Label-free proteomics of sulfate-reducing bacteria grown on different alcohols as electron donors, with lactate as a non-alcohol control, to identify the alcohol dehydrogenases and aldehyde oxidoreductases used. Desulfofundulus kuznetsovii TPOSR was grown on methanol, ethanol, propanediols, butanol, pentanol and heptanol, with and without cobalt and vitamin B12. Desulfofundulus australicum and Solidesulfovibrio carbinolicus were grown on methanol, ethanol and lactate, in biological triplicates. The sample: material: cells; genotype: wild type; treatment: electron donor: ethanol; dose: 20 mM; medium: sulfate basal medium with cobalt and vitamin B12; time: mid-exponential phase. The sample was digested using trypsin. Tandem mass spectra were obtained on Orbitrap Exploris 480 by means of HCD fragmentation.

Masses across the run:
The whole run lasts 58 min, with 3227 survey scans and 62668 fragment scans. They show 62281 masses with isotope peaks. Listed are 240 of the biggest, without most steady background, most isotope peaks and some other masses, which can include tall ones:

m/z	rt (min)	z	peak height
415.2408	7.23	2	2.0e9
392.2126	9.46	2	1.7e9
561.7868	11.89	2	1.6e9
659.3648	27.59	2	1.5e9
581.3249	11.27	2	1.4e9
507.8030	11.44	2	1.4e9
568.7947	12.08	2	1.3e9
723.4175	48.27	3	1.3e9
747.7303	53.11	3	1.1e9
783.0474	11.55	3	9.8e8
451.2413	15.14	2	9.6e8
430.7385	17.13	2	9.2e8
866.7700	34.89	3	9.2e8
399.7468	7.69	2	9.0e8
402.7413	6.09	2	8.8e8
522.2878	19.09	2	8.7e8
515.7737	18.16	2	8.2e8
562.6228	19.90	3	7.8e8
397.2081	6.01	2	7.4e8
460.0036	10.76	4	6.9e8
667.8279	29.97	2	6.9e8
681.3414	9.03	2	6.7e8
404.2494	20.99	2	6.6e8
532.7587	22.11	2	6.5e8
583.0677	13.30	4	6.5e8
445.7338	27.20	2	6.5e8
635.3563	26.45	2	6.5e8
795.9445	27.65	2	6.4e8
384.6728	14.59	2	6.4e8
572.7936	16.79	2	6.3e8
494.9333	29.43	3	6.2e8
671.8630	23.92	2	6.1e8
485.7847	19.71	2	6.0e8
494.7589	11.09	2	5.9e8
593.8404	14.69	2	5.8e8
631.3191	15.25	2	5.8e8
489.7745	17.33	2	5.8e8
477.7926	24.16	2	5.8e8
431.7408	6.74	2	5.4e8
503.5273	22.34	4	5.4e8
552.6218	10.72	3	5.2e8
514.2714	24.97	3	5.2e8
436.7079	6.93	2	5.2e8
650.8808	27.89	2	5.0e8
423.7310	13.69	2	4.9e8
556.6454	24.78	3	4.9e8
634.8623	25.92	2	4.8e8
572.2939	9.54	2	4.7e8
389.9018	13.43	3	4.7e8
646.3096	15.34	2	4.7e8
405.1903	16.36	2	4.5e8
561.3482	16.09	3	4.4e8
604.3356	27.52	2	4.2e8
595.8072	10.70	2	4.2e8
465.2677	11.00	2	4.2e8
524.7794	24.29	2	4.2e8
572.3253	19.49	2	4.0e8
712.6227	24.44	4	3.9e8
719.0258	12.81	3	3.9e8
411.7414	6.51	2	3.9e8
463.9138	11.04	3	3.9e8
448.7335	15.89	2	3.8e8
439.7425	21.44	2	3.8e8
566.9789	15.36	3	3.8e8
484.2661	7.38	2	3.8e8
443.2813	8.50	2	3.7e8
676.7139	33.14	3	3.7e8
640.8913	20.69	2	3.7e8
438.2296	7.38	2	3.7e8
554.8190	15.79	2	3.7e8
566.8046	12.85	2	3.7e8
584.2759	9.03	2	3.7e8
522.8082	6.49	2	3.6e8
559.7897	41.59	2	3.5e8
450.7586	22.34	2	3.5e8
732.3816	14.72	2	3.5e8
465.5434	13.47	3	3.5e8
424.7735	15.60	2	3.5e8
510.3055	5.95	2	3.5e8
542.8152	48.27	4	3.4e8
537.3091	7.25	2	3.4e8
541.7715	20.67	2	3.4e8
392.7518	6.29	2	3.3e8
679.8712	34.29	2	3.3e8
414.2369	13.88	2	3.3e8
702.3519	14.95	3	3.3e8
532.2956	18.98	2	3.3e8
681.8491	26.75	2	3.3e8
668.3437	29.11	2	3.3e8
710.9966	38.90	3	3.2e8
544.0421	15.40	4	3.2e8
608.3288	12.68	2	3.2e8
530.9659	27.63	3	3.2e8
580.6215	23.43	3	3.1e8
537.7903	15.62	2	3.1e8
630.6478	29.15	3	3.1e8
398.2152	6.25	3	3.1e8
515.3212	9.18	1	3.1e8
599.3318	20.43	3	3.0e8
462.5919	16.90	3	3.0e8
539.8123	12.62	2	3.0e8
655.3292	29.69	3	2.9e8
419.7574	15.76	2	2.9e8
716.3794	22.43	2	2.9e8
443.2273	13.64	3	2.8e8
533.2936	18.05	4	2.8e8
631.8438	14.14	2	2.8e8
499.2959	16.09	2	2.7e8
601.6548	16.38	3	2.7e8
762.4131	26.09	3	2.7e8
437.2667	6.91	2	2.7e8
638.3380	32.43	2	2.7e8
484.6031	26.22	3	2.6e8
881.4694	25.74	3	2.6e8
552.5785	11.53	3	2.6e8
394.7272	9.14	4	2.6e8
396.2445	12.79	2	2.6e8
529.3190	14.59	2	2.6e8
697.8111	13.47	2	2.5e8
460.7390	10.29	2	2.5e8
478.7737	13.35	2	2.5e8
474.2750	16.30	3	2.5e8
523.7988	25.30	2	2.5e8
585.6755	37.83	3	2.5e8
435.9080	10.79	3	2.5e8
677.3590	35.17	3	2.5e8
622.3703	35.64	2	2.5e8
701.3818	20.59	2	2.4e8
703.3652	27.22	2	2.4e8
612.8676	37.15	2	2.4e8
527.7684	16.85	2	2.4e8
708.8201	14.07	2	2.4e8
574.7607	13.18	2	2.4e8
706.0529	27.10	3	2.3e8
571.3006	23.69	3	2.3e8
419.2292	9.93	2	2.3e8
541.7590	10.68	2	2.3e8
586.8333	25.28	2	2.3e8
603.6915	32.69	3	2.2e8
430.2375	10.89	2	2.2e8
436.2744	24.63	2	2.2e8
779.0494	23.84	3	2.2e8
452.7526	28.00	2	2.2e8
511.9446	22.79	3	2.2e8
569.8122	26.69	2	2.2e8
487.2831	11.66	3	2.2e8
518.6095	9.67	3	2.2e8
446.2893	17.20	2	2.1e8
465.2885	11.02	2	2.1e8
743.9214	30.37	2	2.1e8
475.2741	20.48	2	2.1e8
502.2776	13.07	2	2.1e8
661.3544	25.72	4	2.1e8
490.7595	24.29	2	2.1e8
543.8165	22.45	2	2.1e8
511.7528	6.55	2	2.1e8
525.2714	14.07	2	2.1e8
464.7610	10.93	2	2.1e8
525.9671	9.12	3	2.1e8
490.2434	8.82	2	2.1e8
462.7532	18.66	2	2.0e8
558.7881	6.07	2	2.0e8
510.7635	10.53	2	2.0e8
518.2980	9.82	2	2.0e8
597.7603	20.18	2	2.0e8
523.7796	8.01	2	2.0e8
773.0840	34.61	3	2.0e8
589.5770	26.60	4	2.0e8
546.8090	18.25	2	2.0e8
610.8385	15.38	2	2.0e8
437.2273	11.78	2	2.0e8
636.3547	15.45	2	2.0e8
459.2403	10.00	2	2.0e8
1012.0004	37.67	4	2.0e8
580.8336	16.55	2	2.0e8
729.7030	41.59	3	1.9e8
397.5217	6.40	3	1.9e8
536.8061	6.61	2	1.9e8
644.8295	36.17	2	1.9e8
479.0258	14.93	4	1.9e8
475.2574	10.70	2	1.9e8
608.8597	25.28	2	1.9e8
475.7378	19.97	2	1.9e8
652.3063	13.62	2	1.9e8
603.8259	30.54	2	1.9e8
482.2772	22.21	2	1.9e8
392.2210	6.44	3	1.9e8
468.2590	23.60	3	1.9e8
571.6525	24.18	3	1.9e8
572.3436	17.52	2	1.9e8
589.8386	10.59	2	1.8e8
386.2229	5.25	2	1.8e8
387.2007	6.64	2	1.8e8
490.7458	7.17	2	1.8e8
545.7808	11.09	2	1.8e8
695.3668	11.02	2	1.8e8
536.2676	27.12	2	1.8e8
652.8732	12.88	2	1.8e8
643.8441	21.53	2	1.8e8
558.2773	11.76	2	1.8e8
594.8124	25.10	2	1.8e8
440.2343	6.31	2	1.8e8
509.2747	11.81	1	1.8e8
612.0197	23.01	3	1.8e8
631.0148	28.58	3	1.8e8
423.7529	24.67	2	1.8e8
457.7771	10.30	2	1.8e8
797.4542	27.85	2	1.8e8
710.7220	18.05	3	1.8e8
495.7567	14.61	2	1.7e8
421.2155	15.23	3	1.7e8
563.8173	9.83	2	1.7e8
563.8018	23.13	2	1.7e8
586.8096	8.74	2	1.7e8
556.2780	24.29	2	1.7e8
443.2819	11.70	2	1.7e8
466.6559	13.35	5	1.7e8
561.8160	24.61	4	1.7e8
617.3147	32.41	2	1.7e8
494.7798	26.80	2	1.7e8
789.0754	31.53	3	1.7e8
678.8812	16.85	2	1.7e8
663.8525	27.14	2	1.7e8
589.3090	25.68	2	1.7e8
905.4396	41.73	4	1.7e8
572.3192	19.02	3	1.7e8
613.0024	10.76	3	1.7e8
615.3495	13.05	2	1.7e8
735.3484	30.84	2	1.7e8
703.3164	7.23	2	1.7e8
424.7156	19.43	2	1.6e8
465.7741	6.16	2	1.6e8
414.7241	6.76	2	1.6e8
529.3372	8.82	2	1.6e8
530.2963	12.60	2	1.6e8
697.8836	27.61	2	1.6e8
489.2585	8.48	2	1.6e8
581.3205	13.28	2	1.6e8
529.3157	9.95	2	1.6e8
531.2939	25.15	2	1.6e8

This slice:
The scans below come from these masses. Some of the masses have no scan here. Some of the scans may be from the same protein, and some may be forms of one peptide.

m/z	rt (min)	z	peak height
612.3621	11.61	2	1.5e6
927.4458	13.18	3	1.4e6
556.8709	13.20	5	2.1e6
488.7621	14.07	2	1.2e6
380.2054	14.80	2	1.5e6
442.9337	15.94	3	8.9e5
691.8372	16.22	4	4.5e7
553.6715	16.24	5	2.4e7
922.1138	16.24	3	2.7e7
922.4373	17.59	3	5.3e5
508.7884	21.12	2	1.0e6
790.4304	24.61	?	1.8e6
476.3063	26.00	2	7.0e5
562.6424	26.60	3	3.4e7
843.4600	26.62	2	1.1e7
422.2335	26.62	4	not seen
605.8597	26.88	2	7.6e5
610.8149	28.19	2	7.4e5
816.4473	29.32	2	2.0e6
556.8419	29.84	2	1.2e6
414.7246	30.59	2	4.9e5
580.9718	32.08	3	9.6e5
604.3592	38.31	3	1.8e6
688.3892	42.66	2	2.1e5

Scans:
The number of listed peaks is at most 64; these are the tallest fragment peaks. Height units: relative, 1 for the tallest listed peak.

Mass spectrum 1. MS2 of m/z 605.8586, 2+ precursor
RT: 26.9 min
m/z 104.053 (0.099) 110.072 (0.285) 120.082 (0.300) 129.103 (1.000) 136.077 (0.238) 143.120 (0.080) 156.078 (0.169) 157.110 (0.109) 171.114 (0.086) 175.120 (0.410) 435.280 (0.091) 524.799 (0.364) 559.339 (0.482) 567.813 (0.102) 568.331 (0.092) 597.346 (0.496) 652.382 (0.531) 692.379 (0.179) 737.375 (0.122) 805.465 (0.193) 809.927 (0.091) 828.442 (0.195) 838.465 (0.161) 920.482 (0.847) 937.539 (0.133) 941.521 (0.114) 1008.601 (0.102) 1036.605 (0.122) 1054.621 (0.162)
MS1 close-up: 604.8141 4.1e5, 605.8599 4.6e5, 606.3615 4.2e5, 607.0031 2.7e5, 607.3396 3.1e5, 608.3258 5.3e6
Interpretation: RLLPGDWVVR (0.99)
From: L-2-amino-thiazoline-4-carboxylic acid hydrolase (C3Y92_06220, A0A4P6HJT0, Solidesulfovibrio carbinolicus)
Ion assignments: 175.120: y1 | 559.339: y4 | 828.442: y7 | 941.521: y8 | 1054.621: y9 | 652.382: b6 | 838.465: b7 | 937.539: b8 | 1036.605: b9 | 157.110: y1-H2O | 1008.601: a9 | 597.346: precursor-NH3 2+

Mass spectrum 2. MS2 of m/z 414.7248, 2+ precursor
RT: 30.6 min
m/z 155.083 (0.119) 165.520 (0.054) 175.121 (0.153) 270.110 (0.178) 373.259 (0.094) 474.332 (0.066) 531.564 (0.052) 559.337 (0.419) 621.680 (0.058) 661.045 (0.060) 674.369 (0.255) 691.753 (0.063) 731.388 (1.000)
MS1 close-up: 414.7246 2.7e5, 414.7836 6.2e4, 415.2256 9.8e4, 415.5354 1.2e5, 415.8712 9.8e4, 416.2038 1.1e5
Compared with scan 1, the neutral mass is about 382.27 Da lighter. The peaks in common include that scan's y1 and y4. Moved by the same mass: scan 1's b6 to 270.110 (b3 here).
Interpretation: PGDWVVR (0.99)
From: L-2-amino-thiazoline-4-carboxylic acid hydrolase (C3Y92_06220, A0A4P6HJT0, Solidesulfovibrio carbinolicus)
Ion assignments: 175.121: y1 | 373.259: y3 | 559.337: y4 | 674.369: y5 | 731.388: y6 | 155.083: b2 | 270.110: b3

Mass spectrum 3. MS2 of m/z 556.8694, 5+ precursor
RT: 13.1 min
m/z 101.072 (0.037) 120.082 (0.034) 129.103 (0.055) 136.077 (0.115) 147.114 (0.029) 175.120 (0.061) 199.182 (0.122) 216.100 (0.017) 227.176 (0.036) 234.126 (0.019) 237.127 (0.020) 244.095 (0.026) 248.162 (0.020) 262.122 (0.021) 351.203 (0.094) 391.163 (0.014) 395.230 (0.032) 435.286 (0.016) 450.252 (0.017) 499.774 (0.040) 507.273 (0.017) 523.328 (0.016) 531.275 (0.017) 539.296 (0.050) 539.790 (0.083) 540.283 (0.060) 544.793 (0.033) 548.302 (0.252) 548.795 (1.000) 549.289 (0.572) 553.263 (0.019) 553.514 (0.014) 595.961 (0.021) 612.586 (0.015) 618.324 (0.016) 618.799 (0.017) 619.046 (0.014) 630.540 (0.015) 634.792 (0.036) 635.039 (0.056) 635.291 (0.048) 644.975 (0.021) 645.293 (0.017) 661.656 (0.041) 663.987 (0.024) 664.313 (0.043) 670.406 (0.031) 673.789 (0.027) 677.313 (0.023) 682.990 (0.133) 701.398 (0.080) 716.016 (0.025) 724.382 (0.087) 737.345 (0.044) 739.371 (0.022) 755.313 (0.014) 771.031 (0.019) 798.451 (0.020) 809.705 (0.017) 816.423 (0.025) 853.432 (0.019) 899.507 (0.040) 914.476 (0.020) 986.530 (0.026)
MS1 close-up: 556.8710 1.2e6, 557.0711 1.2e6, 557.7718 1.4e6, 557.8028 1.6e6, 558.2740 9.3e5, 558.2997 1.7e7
Interpretation: IIQDTYGGM(+15.99)GNHGGGAFSGKDPSKVDR (0.99)
From: S-adenosylmethionine synthase (metK, A0A4P6HGM5, Solidesulfovibrio carbinolicus)
Ion assignments: 175.120: y1 | 701.398: y6 | 351.203: y6 2+ | 816.423: y7 | 544.793: y10 2+ | 618.324: y11 2+ | 739.371: y15 2+ | 595.961: y18 3+ | 644.975: y19 3+ | 663.987: y20 3+ | 682.990: y21 3+ | 737.345: y22 3+ | 771.031: y23 3+ | 227.176: b2 | 199.182: a2 | 553.263: precursor-H2O 5+ | 101.072: imm. Q | 120.082: imm. F | 136.077: imm. Y
Another precursor seems to contribute: QSTQFKFTK/2 at m/z 557.80, with 147.114: y1 | 216.100: b2 | 248.162: y2 | 395.230: y3 | 523.328: y4 | 798.451: y6 | 899.507: y7 | 986.530: y8

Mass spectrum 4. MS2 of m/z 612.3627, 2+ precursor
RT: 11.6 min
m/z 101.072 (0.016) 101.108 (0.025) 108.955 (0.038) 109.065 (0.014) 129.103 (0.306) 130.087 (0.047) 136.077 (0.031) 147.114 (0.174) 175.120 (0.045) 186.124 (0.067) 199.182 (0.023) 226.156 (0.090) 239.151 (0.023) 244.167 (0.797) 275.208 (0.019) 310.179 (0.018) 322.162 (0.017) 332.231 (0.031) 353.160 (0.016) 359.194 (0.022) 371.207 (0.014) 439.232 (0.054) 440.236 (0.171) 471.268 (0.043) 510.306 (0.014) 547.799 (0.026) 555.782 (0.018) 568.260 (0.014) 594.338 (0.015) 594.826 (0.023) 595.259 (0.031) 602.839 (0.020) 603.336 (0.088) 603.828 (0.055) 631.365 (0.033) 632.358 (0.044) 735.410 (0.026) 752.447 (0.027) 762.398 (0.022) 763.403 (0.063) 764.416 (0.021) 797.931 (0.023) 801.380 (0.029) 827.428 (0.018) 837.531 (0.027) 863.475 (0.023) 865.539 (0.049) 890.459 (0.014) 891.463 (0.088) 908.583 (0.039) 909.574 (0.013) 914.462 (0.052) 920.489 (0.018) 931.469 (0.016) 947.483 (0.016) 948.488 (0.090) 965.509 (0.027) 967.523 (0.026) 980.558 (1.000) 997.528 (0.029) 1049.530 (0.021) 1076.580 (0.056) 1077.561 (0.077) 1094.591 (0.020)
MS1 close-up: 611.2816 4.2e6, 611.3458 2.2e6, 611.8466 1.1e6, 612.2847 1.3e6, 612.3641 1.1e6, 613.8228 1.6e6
Interpretation: VTNRPAIIDPK (0.99)
From: Integrase (C3Y92_08395, A0A4P6HJH0, Solidesulfovibrio carbinolicus)
Ion assignments: 147.114: y1 | 244.167: y2 | 359.194: y3 | 471.268: b4 | 752.447: b7 | 865.539: b8 | 980.558: b9 | 129.103: y1-H2O | 130.087: y1-NH3 | 226.156: y2-H2O | 837.531: a8 | 101.108: imm. K
Another precursor seems to contribute: VRDLFMQGKK/2 at m/z 611.35, with 275.208: y2 | 332.231: y3 | 371.207: b3 | 762.398: b6 | 890.459: b7 | 947.483: b8

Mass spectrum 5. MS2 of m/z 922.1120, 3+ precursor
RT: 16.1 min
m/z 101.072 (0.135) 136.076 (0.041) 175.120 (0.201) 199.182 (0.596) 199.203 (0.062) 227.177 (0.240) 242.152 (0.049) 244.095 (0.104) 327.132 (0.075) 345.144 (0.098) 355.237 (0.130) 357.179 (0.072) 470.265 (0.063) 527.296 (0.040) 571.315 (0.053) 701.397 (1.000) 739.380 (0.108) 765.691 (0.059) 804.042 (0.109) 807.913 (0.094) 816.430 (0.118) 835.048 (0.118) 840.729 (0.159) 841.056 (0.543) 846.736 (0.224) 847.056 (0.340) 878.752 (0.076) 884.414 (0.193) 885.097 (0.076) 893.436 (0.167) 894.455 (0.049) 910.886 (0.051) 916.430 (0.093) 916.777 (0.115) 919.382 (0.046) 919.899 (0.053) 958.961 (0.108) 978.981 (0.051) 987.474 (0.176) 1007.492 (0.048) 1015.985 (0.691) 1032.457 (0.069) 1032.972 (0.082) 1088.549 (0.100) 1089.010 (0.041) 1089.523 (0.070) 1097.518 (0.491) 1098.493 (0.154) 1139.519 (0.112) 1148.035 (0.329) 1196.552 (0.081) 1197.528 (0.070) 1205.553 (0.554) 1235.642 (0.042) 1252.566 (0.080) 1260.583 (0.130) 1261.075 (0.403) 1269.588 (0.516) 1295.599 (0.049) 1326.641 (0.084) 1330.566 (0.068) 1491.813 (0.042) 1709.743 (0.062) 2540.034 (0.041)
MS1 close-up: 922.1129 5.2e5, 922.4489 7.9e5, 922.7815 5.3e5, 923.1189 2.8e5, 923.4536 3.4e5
Compared with scan 3, this peptide measures about 16.00 Da lighter. The peaks in common include scan 3's b2, y1, y6, y7 and y15 2+.
Interpretation: IIQDTYGGMGNHGGGAFSGKDPSKVDR (0.99)
From: S-adenosylmethionine synthase (metK, A0A4P6HGM5, Solidesulfovibrio carbinolicus)
Ion assignments: 175.120: y1 | 701.397: y6 | 816.430: y7 | 1235.642: y11 | 739.380: y15 2+ | 807.913: y16 2+ | 893.436: y18 2+ | 958.961: y19 2+ | 987.474: y20 2+ | 1015.985: y21 2+ | 1097.518: y22 2+ | 1148.035: y23 2+ | 1205.553: y24 2+ | 804.042: y24 3+ | 1269.588: y25 2+ | 884.414: y26 3+ | 227.177: b2 | 355.237: b3 | 470.265: b4 | 571.315: b5 | 1032.457: b21 2+ | 1295.599: b26 2+ | 1089.010: y22-NH3 2+ | 1139.519: y23-NH3 2+ | 1196.552: y24-H2O 2+ | 1260.583: y25-H2O 2+ | 1261.075: y25-NH3 2+ | 199.182: a2 | 916.430: precursor-NH3 3+ | 242.152: IQ internal | 244.095: QD internal | 327.132: QDT-H2O internal | 345.144: QDT internal | 357.179: IQD internal | 101.072: imm. Q | 136.076: imm. Y

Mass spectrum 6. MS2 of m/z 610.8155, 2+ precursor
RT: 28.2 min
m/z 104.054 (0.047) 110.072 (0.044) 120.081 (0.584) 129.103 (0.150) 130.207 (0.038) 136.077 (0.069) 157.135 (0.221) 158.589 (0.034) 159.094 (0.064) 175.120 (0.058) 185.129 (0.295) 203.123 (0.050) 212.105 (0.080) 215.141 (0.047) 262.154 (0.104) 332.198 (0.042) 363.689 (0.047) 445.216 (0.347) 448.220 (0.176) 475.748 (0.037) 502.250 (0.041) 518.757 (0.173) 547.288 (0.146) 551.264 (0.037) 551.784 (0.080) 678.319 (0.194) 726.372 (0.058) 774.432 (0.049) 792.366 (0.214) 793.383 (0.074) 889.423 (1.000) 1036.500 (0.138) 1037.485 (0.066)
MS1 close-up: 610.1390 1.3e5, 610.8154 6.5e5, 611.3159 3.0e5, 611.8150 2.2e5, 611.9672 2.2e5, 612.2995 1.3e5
Interpretation: ALFPNMVGESR (0.99)
From: Sigma-54-dependent Fis family transcriptional regulator (C3Y92_17035, A0A4P6HNL9, Solidesulfovibrio carbinolicus)
Ion assignments: 175.120: y1 | 262.154: y2 | 448.220: y4 | 547.288: y5 | 678.319: y6 | 792.366: y7 | 889.423: y8 | 445.216: y8 2+ | 1036.500: y9 | 518.757: y9 2+ | 185.129: b2 | 332.198: b3 | 157.135: a2 | 212.105: PN internal | 104.054: imm. M | 120.081: imm. F

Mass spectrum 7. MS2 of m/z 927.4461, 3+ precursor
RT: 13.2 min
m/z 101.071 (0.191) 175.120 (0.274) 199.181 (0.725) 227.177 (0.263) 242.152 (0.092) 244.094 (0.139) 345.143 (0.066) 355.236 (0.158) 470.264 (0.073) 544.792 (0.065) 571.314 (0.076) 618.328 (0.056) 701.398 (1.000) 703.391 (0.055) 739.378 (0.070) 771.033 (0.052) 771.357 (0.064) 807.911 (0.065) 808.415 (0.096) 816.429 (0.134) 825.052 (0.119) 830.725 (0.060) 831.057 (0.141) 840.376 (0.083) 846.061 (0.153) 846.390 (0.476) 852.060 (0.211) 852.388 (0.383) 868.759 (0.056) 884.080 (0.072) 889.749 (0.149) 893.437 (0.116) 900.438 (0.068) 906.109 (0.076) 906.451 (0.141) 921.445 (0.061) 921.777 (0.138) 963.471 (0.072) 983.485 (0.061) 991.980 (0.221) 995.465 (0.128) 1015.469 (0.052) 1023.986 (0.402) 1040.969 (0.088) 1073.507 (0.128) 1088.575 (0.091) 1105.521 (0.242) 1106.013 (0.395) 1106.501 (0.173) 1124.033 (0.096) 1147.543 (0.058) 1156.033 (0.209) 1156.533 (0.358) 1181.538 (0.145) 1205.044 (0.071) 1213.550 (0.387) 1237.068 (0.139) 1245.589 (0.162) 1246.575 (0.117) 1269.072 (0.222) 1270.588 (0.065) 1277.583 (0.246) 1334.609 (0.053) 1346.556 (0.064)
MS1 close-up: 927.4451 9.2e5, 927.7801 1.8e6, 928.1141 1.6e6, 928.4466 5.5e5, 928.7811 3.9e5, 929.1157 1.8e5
Same neutral mass as scan 3, in a different charge state and at about the same time. Recurring here: that scan's b2, y1, y6, y7, y10 2+, y11 2+ and y15 2+.
Interpretation: IIQDTYGGM(+15.99)GNHGGGAFSGKDPSKVDR (0.99)
From: S-adenosylmethionine synthase (metK, A0A4P6HGM5, Solidesulfovibrio carbinolicus)
Ion assignments: 175.120: y1 | 701.398: y6 | 816.429: y7 | 1088.575: y10 | 544.792: y10 2+ | 618.328: y11 2+ | 739.378: y15 2+ | 807.911: y16 2+ | 893.437: y18 2+ | 1023.986: y21 2+ | 1105.521: y22 2+ | 1156.033: y23 2+ | 1213.550: y24 2+ | 1277.583: y25 2+ | 852.060: y25 3+ | 889.749: y26 3+ | 227.177: b2 | 355.236: b3 | 470.264: b4 | 571.314: b5 | 995.465: b9 | 991.980: y21-CH4SO 2+ | 1015.469: y21-NH3 2+ | 1073.507: y22-CH4SO 2+ | 1124.033: y23-CH4SO 2+ | 1205.044: y24-NH3 2+ | 1245.589: y25-CH4SO 2+ | 1269.072: y25-NH3 2+ | 199.181: a2 | 906.109: precursor-CH4SO 3+ | 921.445: precursor-H2O 3+ | 921.777: precursor-NH3 3+ | 242.152: IQ internal | 244.094: QD internal | 345.143: QDT internal | 101.071: imm. Q | 808.415: y16 2+ isotope | 852.388: y25 3+ isotope | 906.451: precursor-CH4SO 3+ isotope | 1156.533: y23 2+ isotope

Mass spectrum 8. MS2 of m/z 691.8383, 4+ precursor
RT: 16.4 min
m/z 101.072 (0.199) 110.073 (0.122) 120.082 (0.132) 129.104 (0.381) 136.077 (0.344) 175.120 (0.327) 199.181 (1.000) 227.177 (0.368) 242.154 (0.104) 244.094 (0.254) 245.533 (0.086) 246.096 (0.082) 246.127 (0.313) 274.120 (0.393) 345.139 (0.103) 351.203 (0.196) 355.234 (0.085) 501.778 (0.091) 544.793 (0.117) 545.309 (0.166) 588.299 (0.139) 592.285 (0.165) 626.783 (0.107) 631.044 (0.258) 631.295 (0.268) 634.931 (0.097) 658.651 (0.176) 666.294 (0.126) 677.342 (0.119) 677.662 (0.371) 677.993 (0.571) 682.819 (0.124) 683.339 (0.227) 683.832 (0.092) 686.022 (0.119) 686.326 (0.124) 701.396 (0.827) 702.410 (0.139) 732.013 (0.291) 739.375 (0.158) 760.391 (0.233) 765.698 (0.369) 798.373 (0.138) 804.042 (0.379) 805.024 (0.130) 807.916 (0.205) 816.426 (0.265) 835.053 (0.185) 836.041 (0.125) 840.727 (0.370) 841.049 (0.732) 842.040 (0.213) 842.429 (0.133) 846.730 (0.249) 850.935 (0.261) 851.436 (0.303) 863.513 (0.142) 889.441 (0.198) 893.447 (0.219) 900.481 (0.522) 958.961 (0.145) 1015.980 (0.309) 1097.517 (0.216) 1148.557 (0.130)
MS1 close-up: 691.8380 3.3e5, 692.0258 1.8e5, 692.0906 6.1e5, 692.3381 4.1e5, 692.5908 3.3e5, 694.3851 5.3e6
The same neutral mass as scan 5, at another charge and at about the same time. Recurring here: scan 5's y7, y15 2+, y16 2+, y18 2+, y19 2+, y21 2+, y22 2+ and y24 3+.
Interpretation: IIQDTYGGMGNHGGGAFSGKDPSKVDR (0.99)
From: S-adenosylmethionine synthase (metK, A0A4P6HGM5, Solidesulfovibrio carbinolicus)
Ion assignments: 175.120: y1 | 701.396: y6 | 351.203: y6 2+ | 816.426: y7 | 544.793: y10 2+ | 739.375: y15 2+ | 807.916: y16 2+ | 893.447: y18 2+ | 958.961: y19 2+ | 658.651: y20 3+ | 1015.980: y21 2+ | 677.662: y21 3+ | 1097.517: y22 2+ | 732.013: y22 3+ | 765.698: y23 3+ | 804.042: y24 3+ | 846.730: y25 3+ | 227.177: b2 | 355.234: b3 | 199.181: a2 | 242.154: IQ internal | 244.094: QD internal | 101.072: imm. Q | 110.073: imm. H | 120.082: imm. F | 136.077: imm. Y | 677.993: y21 3+ isotope

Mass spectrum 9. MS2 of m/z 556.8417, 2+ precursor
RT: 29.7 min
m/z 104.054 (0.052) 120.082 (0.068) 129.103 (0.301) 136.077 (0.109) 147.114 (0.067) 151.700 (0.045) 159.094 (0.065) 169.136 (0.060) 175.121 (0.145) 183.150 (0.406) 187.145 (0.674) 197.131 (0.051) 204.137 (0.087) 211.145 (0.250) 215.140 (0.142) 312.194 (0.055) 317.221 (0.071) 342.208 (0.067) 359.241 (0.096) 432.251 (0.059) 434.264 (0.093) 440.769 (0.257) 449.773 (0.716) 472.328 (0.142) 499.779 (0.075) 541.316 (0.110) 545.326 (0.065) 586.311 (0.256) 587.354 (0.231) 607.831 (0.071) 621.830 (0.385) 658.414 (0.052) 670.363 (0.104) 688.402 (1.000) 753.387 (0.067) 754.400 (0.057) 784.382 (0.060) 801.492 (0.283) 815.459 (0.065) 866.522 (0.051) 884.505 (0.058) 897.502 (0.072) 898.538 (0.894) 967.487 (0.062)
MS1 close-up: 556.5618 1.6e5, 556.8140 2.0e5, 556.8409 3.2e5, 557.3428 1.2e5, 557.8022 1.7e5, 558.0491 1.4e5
Interpretation: TLPLTDIAIR (0.99)
From: Integrase (C3Y92_08395, A0A4P6HJH0, Solidesulfovibrio carbinolicus)
Ion assignments: 175.121: y1 | 359.241: y3 | 472.328: y4 | 587.354: y5 | 688.402: y6 | 801.492: y7 | 898.538: y8 | 449.773: y8 2+ | 215.140: b2 | 312.194: b3 | 440.769: y8-H2O 2+ | 197.131: b2-H2O | 187.145: a2 | 183.150: LP-CO internal | 211.145: LP internal

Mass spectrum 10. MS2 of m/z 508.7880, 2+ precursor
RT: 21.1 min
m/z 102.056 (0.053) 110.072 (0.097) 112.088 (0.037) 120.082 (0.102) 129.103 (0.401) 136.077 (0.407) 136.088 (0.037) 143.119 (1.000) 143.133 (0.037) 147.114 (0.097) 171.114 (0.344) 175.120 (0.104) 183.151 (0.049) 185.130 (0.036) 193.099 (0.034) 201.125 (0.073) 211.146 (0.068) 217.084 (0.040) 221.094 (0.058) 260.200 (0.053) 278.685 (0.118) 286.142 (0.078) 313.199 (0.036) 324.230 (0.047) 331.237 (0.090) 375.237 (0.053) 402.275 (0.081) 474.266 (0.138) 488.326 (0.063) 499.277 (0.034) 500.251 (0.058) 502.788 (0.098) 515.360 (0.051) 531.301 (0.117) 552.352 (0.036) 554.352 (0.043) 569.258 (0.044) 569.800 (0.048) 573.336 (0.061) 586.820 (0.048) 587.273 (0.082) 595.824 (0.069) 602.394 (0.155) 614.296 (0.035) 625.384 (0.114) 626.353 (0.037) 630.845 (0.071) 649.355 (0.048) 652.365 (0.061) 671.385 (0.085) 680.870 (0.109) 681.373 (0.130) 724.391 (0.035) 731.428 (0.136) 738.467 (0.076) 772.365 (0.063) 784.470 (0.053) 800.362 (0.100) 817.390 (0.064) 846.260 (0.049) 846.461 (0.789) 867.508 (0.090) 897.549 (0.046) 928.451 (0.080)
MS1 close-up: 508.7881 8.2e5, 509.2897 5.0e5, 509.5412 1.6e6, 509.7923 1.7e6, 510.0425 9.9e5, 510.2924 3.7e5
Interpretation: AVDESLAALK (0.99)
From: PTS sugar transporter subunit IIA (C3Y92_11930, A0A4P6HL75, Solidesulfovibrio carbinolicus)
Ion assignments: 147.114: y1 | 260.200: y2 | 331.237: y3 | 402.275: y4 | 515.360: y5 | 602.394: y6 | 731.428: y7 | 846.461: y8 | 171.114: b2 | 286.142: b3 | 129.103: y1-H2O | 143.119: a2 | 185.130: LA internal | 201.125: SL internal | 217.084: ES internal | 102.056: imm. E
Another precursor seems to contribute: DRLDNGEKPLLLDVRGPK/4 at m/z 509.54, with 500.251: b4 | 614.296: b5 | 671.385: y6 | 784.470: y7 | 800.362: b7 | 928.451: b8

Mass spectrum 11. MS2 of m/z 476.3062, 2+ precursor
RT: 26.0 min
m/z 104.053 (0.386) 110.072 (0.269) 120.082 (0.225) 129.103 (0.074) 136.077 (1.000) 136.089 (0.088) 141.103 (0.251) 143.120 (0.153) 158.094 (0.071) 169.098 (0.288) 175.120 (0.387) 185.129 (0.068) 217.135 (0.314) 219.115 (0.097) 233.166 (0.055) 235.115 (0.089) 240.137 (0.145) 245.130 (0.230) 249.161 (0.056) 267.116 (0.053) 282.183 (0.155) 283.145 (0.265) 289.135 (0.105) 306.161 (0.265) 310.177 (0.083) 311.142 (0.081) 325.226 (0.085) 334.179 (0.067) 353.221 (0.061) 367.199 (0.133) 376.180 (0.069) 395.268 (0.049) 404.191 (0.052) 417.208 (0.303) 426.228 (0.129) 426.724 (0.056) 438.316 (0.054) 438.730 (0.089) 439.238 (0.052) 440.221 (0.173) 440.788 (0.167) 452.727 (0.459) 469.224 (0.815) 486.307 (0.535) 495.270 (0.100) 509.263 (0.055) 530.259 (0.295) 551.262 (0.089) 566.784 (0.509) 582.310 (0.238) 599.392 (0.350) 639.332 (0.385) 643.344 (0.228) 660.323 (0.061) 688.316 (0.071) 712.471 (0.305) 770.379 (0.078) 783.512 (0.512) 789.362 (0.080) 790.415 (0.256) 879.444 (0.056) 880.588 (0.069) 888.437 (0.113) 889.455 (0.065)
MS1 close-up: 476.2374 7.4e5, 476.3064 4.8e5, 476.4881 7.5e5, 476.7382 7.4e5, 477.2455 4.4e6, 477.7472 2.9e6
Interpretation: APAILPTLR (0.99)
From: Integrase (C3Y92_08395, A0A4P6HJH0, Solidesulfovibrio carbinolicus)
Ion assignments: 175.120: y1 | 486.307: y4 | 599.392: y5 | 712.471: y6 | 783.512: y7 | 440.788: y8 2+ | 169.098: b2 | 240.137: b3 | 353.221: b4 | 158.094: y1-NH3 | 141.103: a2 | 325.226: a4 | 282.183: PAI internal | 395.268: PAIL internal

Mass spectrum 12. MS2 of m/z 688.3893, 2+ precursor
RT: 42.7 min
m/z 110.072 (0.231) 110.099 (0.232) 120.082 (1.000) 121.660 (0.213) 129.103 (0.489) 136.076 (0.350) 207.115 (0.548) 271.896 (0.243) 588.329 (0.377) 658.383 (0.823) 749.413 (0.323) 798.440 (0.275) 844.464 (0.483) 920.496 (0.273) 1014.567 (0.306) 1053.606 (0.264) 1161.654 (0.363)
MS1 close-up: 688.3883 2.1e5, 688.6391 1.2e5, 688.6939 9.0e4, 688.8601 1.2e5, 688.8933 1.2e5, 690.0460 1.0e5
Interpretation: LTFGLWPDVSLK (0.90)
From: Integrase (C3Y92_08395, A0A4P6HJH0, Solidesulfovibrio carbinolicus)
Ion assignments: 658.383: y6 | 844.464: y7 | 1014.567: y9 | 129.103: y1-H2O | 120.082: imm. F

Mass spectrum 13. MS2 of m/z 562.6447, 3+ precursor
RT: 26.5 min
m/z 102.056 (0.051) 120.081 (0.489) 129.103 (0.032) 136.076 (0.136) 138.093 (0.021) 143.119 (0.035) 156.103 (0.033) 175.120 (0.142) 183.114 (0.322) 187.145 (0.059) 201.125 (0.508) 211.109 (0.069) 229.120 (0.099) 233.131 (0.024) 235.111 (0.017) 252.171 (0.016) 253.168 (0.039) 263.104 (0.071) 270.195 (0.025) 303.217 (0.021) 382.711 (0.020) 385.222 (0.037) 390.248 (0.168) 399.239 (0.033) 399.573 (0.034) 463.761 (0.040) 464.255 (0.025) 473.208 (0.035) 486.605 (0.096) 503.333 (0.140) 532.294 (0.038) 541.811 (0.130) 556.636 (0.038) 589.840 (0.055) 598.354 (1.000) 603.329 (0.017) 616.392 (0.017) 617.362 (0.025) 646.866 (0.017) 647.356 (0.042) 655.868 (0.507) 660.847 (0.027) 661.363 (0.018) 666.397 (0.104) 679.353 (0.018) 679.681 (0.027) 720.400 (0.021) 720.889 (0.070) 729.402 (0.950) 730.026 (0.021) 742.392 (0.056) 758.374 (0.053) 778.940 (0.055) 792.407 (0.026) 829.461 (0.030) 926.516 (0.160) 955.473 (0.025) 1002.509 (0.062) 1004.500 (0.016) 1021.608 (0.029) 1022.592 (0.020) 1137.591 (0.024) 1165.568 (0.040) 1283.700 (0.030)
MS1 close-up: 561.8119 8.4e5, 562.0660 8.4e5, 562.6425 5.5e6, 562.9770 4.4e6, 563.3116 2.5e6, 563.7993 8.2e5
Interpretation: EVFDLRPYYISKR (0.99)
From: S-adenosylmethionine synthase (metK, A0A4P6HGM5, Solidesulfovibrio carbinolicus)
Ion assignments: 175.120: y1 | 303.217: y2 | 390.248: y3 | 503.333: y4 | 252.171: y4 2+ | 666.397: y5 | 829.461: y6 | 926.516: y7 | 463.761: y7 2+ | 541.811: y8 2+ | 598.354: y9 2+ | 655.868: y10 2+ | 729.402: y11 2+ | 486.605: y11 3+ | 778.940: y12 2+ | 229.120: b2 | 589.840: y9-NH3 2+ | 646.866: y10-H2O 2+ | 647.356: y10-NH3 2+ | 720.400: y11-H2O 2+ | 720.889: y11-NH3 2+ | 211.109: b2-H2O | 473.208: b4-H2O | 742.392: b6-H2O | 1002.509: b8-H2O | 1165.568: b9-H2O | 102.056: a1 | 201.125: a2 | 556.636: precursor-H2O 3+ | 235.111: FD-CO internal | 263.104: FD internal | 270.195: LR internal | 385.222: DLR internal | 532.294: FDLR internal | 120.081: imm. F | 136.076: imm. Y

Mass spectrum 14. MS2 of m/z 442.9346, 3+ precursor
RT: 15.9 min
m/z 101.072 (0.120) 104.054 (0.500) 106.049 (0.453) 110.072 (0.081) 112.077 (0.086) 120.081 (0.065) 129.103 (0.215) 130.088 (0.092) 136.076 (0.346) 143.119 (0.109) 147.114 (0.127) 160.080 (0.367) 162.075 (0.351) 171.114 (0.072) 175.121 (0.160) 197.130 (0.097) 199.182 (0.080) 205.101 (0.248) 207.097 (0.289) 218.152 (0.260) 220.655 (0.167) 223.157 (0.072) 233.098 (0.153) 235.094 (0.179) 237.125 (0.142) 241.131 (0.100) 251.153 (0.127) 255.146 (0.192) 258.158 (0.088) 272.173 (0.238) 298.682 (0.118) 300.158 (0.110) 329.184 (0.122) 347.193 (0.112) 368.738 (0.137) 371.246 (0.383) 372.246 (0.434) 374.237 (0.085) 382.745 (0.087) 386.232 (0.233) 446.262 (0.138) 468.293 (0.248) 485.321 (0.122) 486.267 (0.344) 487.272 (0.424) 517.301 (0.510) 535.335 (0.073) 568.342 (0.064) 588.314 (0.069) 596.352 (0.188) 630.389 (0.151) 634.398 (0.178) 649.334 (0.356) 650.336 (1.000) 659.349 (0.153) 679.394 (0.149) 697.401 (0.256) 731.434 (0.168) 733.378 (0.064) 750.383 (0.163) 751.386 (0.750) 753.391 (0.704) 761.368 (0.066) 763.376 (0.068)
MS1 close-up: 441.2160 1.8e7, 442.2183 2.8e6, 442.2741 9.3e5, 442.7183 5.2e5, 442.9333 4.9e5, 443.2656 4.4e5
Interpretation: TRPLQTLAVEAK (0.99)
From: PTS sugar transporter subunit IIA (C3Y92_11930, A0A4P6HL75, Solidesulfovibrio carbinolicus)
Ion assignments: 147.114: y1 | 218.152: y2 | 347.193: y3 | 446.262: y4 | 517.301: y5 | 630.389: y6 | 731.434: y7 | 258.158: b2 | 468.293: b4 | 596.352: b5 | 298.682: b5 2+ | 697.401: b6 | 129.103: y1-H2O | 130.088: y1-NH3 | 329.184: y3-H2O | 241.131: b2-NH3 | 679.394: b6-H2O | 300.158: AVE internal | 101.072: imm. Q

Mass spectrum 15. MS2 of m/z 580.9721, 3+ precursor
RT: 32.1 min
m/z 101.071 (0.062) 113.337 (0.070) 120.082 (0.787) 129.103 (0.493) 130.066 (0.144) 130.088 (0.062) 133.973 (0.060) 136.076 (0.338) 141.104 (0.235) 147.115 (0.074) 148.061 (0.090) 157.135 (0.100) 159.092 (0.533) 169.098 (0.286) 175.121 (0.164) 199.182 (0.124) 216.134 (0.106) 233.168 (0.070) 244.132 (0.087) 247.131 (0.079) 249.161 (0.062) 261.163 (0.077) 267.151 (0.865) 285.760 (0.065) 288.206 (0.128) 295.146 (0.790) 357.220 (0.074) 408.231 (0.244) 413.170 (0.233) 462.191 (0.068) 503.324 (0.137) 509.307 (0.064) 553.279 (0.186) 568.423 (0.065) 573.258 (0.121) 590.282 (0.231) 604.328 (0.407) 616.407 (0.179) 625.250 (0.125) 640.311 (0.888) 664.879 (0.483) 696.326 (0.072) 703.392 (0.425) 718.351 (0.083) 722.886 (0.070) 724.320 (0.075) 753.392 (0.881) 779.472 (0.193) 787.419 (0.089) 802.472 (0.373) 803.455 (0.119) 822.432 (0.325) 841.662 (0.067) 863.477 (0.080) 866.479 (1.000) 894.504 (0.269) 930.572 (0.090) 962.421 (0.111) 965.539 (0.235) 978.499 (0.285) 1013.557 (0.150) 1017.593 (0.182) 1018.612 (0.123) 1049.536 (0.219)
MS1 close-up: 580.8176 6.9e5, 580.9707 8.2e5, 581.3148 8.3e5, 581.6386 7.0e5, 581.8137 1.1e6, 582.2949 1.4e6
Interpretation: KMMQAWADYLDKLK (0.99)
From: Integrase (C3Y92_08395, A0A4P6HJH0, Solidesulfovibrio carbinolicus)
Ion assignments: 147.115: y1 | 503.324: y4 | 616.407: y5 | 779.472: y6 | 894.504: y7 | 965.539: y8 | 590.282: b5 | 962.421: b8 | 129.103: y1-H2O | 130.088: y1-NH3 | 573.258: b5-NH3 | 101.071: imm. Q | 136.076: imm. Y | 159.092: imm. W
Another precursor seems to contribute: FFLLSSQYR/2 at m/z 580.81, with 175.121: y1 | 295.146: b2 | 408.231: b3 | 553.279: y4 | 640.311: y5 | 753.392: y6 | 866.479: y7 | 1013.557: y8

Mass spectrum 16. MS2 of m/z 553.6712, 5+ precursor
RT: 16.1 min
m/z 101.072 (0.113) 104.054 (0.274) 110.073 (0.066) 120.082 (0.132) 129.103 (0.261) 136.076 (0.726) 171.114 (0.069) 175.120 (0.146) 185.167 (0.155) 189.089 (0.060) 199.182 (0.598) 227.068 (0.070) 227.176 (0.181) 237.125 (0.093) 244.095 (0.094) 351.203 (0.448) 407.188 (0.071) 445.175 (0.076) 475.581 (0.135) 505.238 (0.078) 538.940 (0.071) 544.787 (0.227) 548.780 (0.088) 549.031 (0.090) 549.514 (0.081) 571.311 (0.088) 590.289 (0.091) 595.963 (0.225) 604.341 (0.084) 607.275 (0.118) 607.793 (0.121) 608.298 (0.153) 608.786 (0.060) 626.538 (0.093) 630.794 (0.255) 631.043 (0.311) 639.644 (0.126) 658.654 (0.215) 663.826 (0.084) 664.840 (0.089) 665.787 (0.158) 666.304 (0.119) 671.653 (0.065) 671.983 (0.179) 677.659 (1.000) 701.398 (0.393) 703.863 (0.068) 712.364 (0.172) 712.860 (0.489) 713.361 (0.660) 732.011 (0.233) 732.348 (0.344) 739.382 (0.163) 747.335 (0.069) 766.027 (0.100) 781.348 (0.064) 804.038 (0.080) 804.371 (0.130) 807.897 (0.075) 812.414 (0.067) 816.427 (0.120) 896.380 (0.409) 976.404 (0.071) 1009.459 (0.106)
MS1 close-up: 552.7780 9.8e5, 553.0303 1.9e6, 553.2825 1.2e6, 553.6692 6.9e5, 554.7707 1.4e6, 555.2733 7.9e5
Same neutral mass as scan 8, at another charge and at about the same time. The peaks in common include that scan's y6 2+, y7, y10 2+, y15 2+, y20 3+, y21 3+, y22 3+ and y24 3+.
Interpretation: IIQDTYGGMGNHGGGAFSGKDPSKVDR (0.99)
From: S-adenosylmethionine synthase (metK, A0A4P6HGM5, Solidesulfovibrio carbinolicus)
Ion assignments: 175.120: y1 | 604.341: y5 | 701.398: y6 | 351.203: y6 2+ | 816.427: y7 | 544.787: y10 2+ | 739.382: y15 2+ | 538.940: y16 3+ | 595.963: y18 3+ | 639.644: y19 3+ | 658.654: y20 3+ | 677.659: y21 3+ | 732.011: y22 3+ | 804.038: y24 3+ | 227.176: b2 | 571.311: b5 | 199.182: a2 | 244.095: QD internal | 101.072: imm. Q | 104.054: imm. M | 110.073: imm. H | 120.082: imm. F | 136.076: imm. Y | 732.348: y22 3+ isotope | 804.371: y24 3+ isotope

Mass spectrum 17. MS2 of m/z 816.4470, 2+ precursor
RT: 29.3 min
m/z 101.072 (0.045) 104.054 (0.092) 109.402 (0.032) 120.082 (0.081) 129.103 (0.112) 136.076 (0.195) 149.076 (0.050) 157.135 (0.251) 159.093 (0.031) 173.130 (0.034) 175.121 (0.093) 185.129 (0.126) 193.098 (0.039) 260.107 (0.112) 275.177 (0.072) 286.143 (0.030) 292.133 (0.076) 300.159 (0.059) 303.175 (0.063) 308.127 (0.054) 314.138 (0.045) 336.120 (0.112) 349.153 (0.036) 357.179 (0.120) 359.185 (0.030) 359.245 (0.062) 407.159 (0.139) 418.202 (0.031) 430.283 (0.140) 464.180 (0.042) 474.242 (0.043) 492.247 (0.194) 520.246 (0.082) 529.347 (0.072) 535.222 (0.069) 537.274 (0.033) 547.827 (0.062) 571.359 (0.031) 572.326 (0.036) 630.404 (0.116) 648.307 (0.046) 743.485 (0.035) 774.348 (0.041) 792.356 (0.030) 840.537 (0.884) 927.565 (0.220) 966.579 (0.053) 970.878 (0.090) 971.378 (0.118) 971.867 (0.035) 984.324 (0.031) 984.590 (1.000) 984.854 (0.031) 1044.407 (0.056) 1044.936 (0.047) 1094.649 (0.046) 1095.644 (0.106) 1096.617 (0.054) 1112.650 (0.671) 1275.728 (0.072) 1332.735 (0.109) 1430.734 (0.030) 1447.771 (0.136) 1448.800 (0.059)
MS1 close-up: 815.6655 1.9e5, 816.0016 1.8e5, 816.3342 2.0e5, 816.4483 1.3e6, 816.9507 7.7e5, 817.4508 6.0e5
Interpretation: AIDGYQGSPITVAALR (0.99)
From: Integrase (C3Y92_08395, A0A4P6HJH0, Solidesulfovibrio carbinolicus)
Ion assignments: 175.121: y1 | 359.245: y3 | 430.283: y4 | 529.347: y5 | 630.404: y6 | 743.485: y7 | 840.537: y8 | 927.565: y9 | 984.590: y10 | 1112.650: y11 | 1275.728: y12 | 1332.735: y13 | 1447.771: y14 | 185.129: b2 | 300.159: b3 | 357.179: b4 | 520.246: b5 | 648.307: b6 | 792.356: b8 | 966.579: y10-H2O | 1094.649: y11-H2O | 1095.644: y11-NH3 | 547.827: y11-H2O 2+ | 1430.734: y14-NH3 | 774.348: b8-H2O | 157.135: a2 | 492.247: a5 | 286.143: IDG internal | 292.133: YQ internal | 336.120: DGY internal | 349.153: GYQ internal | 464.180: DGYQ internal | 101.072: imm. Q | 136.076: imm. Y

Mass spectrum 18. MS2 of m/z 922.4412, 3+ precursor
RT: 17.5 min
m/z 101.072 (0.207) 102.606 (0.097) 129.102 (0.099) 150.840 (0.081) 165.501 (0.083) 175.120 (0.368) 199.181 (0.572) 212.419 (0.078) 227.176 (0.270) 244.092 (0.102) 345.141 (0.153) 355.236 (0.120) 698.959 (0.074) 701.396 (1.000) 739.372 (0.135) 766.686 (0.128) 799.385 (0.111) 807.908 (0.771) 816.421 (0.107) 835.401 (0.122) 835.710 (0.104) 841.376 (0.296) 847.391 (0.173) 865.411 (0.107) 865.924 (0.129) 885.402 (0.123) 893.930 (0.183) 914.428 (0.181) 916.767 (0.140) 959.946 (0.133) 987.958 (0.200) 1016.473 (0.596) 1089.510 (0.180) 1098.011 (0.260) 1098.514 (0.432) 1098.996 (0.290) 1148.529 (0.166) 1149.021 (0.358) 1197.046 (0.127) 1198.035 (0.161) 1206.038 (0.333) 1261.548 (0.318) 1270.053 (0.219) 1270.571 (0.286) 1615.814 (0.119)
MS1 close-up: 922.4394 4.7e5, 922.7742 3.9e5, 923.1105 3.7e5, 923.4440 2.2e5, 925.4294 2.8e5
Compared with scan 8, this peptide measures about 0.98 Da heavier. Shared peaks include that scan's b2, b3, y1, y6, y7, y15 2+ and y16 2+. Moved by the same mass, divided by the ion's charge: that scan's y18 2+ to 893.930, y21 2+ to 1016.473, y22 2+ to 1098.011.
Interpretation: IIQDTYGGMGN(+0.98)HGGGAFSGKDPSKVDR (0.98)
From: S-adenosylmethionine synthase (metK, A0A4P6HGM5, Solidesulfovibrio carbinolicus)
Ion assignments: 175.120: y1 | 701.396: y6 | 816.421: y7 | 739.372: y15 2+ | 807.908: y16 2+ | 865.411: y17 2+ | 893.930: y18 2+ | 987.958: y20 2+ | 1016.473: y21 2+ | 1098.011: y22 2+ | 1148.529: y23 2+ | 1206.038: y24 2+ | 1270.053: y25 2+ | 227.176: b2 | 355.236: b3 | 799.385: y7-NH3 | 885.402: y18-NH3 2+ | 1197.046: y24-H2O 2+ | 1261.548: y25-NH3 2+ | 1270.571: b12-H2O | 199.181: a2 | 916.767: precursor-NH3 3+ | 244.092: QD internal | 345.141: QDT internal | 101.072: imm. Q | 1098.514: y22 2+ isotope | 1149.021: y23 2+ isotope

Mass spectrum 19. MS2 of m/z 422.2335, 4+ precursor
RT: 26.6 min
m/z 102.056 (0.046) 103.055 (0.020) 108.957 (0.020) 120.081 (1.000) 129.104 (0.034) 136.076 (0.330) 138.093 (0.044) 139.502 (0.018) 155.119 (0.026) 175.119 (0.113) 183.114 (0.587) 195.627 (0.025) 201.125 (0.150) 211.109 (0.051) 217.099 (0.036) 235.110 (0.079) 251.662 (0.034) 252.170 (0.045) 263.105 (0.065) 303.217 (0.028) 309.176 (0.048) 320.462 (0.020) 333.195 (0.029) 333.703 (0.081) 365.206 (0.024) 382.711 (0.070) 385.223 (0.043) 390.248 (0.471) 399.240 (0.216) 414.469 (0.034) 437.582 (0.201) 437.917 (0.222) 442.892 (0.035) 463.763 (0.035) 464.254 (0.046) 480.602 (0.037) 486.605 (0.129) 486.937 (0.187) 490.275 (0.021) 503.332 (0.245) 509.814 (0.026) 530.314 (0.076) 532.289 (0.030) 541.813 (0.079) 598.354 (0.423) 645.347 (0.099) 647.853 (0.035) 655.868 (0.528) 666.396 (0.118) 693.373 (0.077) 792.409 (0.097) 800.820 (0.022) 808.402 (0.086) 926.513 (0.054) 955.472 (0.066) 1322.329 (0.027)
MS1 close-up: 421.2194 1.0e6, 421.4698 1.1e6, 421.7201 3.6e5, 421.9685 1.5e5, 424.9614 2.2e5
Same neutral mass as scan 13, at another charge and at about the same time. The peaks in common include scan 13's y4 2+, y5, y7, y7 2+, y8 2+, y9 2+, y10 2+ and y11 3+.
Interpretation: EVFDLRPYYISKR (0.99)
From: S-adenosylmethionine synthase (metK, A0A4P6HGM5, Solidesulfovibrio carbinolicus)
Ion assignments: 175.119: y1 | 303.217: y2 | 390.248: y3 | 195.627: y3 2+ | 503.332: y4 | 252.170: y4 2+ | 666.396: y5 | 333.703: y5 2+ | 926.513: y7 | 463.763: y7 2+ | 541.813: y8 2+ | 598.354: y9 2+ | 399.240: y9 3+ | 655.868: y10 2+ | 437.582: y10 3+ | 486.605: y11 3+ | 365.206: y11 4+ | 211.109: b2-H2O | 102.056: a1 | 201.125: a2 | 235.110: FD-CO internal | 263.105: FD internal | 385.223: DLR internal | 530.314: LRPY internal | 532.289: FDLR internal | 120.081: imm. F | 136.076: imm. Y | 437.917: y10 3+ isotope | 486.937: y11 3+ isotope

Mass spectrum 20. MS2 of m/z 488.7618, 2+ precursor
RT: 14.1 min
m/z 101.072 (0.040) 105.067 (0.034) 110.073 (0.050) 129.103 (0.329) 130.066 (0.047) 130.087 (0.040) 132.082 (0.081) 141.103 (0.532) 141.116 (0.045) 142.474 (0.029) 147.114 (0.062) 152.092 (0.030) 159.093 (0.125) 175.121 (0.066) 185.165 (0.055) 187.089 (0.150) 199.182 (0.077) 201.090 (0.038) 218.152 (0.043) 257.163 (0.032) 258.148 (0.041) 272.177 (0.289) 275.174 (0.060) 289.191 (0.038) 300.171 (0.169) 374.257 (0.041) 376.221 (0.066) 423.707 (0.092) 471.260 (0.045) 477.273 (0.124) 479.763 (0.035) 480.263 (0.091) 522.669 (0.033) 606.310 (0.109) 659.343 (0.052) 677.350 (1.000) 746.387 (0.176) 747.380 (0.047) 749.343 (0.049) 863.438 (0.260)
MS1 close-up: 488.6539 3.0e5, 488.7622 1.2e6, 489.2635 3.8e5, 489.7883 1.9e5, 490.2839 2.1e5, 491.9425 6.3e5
Interpretation: LWAETTQK (0.99)
From: L-2-amino-thiazoline-4-carboxylic acid hydrolase (C3Y92_06220, A0A4P6HJT0, Solidesulfovibrio carbinolicus)
Ion assignments: 147.114: y1 | 275.174: y2 | 376.221: y3 | 477.273: y4 | 606.310: y5 | 677.350: y6 | 863.438: y7 | 300.171: b2 | 129.103: y1-H2O | 130.087: y1-NH3 | 257.163: y2-H2O | 258.148: y2-NH3 | 659.343: y6-H2O | 423.707: y7-NH3 2+ | 272.177: a2 | 479.763: precursor-H2O 2+ | 201.090: AE internal | 101.072: imm. Q | 159.093: imm. W

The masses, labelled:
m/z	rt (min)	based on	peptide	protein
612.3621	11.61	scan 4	VTNRPAIIDPK	Integrase (A0A4P6HJH0)
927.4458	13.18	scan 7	IIQDTYGGM(+15.99)GNHGGGAFSGKDPSKVDR	metK
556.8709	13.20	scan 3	IIQDTYGGM(+15.99)GNHGGGAFSGKDPSKVDR	metK
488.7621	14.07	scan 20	LWAETTQK	L-2-amino-thiazoline-4-carboxylic acid hydrolase (A0A4P6HJT0)
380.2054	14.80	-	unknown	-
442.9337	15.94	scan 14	TRPLQTLAVEAK	PTS sugar transporter subunit IIA (A0A4P6HL75)
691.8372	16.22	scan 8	IIQDTYGGMGNHGGGAFSGKDPSKVDR	metK
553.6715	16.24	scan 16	IIQDTYGGMGNHGGGAFSGKDPSKVDR	metK
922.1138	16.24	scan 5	IIQDTYGGMGNHGGGAFSGKDPSKVDR	metK
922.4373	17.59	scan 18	IIQDTYGGMGN(+0.98)HGGGAFSGKDPSKVDR	metK
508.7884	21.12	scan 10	AVDESLAALK	PTS sugar transporter subunit IIA (A0A4P6HL75)
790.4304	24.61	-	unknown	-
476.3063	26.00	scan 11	APAILPTLR	Integrase (A0A4P6HJH0)
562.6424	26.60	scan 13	EVFDLRPYYISKR	metK
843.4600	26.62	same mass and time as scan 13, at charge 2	EVFDLRPYYISKR	metK
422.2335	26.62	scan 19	EVFDLRPYYISKR	metK
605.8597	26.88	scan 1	RLLPGDWVVR	L-2-amino-thiazoline-4-carboxylic acid hydrolase (A0A4P6HJT0)
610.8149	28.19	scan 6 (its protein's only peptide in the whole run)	ALFPNMVGESR	Sigma-54-dependent Fis family transcriptional regulator (A0A4P6HNL9) (rests on one peptide)
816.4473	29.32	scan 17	AIDGYQGSPITVAALR	Integrase (A0A4P6HJH0)
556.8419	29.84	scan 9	TLPLTDIAIR	Integrase (A0A4P6HJH0)
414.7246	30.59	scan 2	PGDWVVR	L-2-amino-thiazoline-4-carboxylic acid hydrolase (A0A4P6HJT0)
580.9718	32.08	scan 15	KMMQAWADYLDKLK	Integrase (A0A4P6HJH0)
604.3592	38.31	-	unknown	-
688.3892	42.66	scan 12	LTFGLWPDVSLK	Integrase (A0A4P6HJH0)

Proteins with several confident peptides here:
- Scans 1, 2 and 20: 3 peptides of L-2-amino-thiazoline-4-carboxylic acid hydrolase (C3Y92_06220, A0A4P6HJT0, Solidesulfovibrio carbinolicus). These scans cover residues 194-211 of its 298 residues.
- Scans 3, 5, 7, 8, 13, 16, 18 and 19: 2 peptides of S-adenosylmethionine synthase (metK, A0A4P6HGM5, Solidesulfovibrio carbinolicus). These scans cover residues 251-277 and 336-348 of its 389 residues.
- Scans 4, 9, 11, 12, 15 and 17: 6 peptides of Integrase (C3Y92_08395, A0A4P6HJH0, Solidesulfovibrio carbinolicus). These scans cover residues 5-14, 56-67, 153-161, 209-219, 227-242 and 390-403 of its 417 residues.
- Scans 10 and 14: 2 peptides of PTS sugar transporter subunit IIA (C3Y92_11930, A0A4P6HL75, Solidesulfovibrio carbinolicus). These scans cover residues 49-58 and 113-124 of its 145 residues.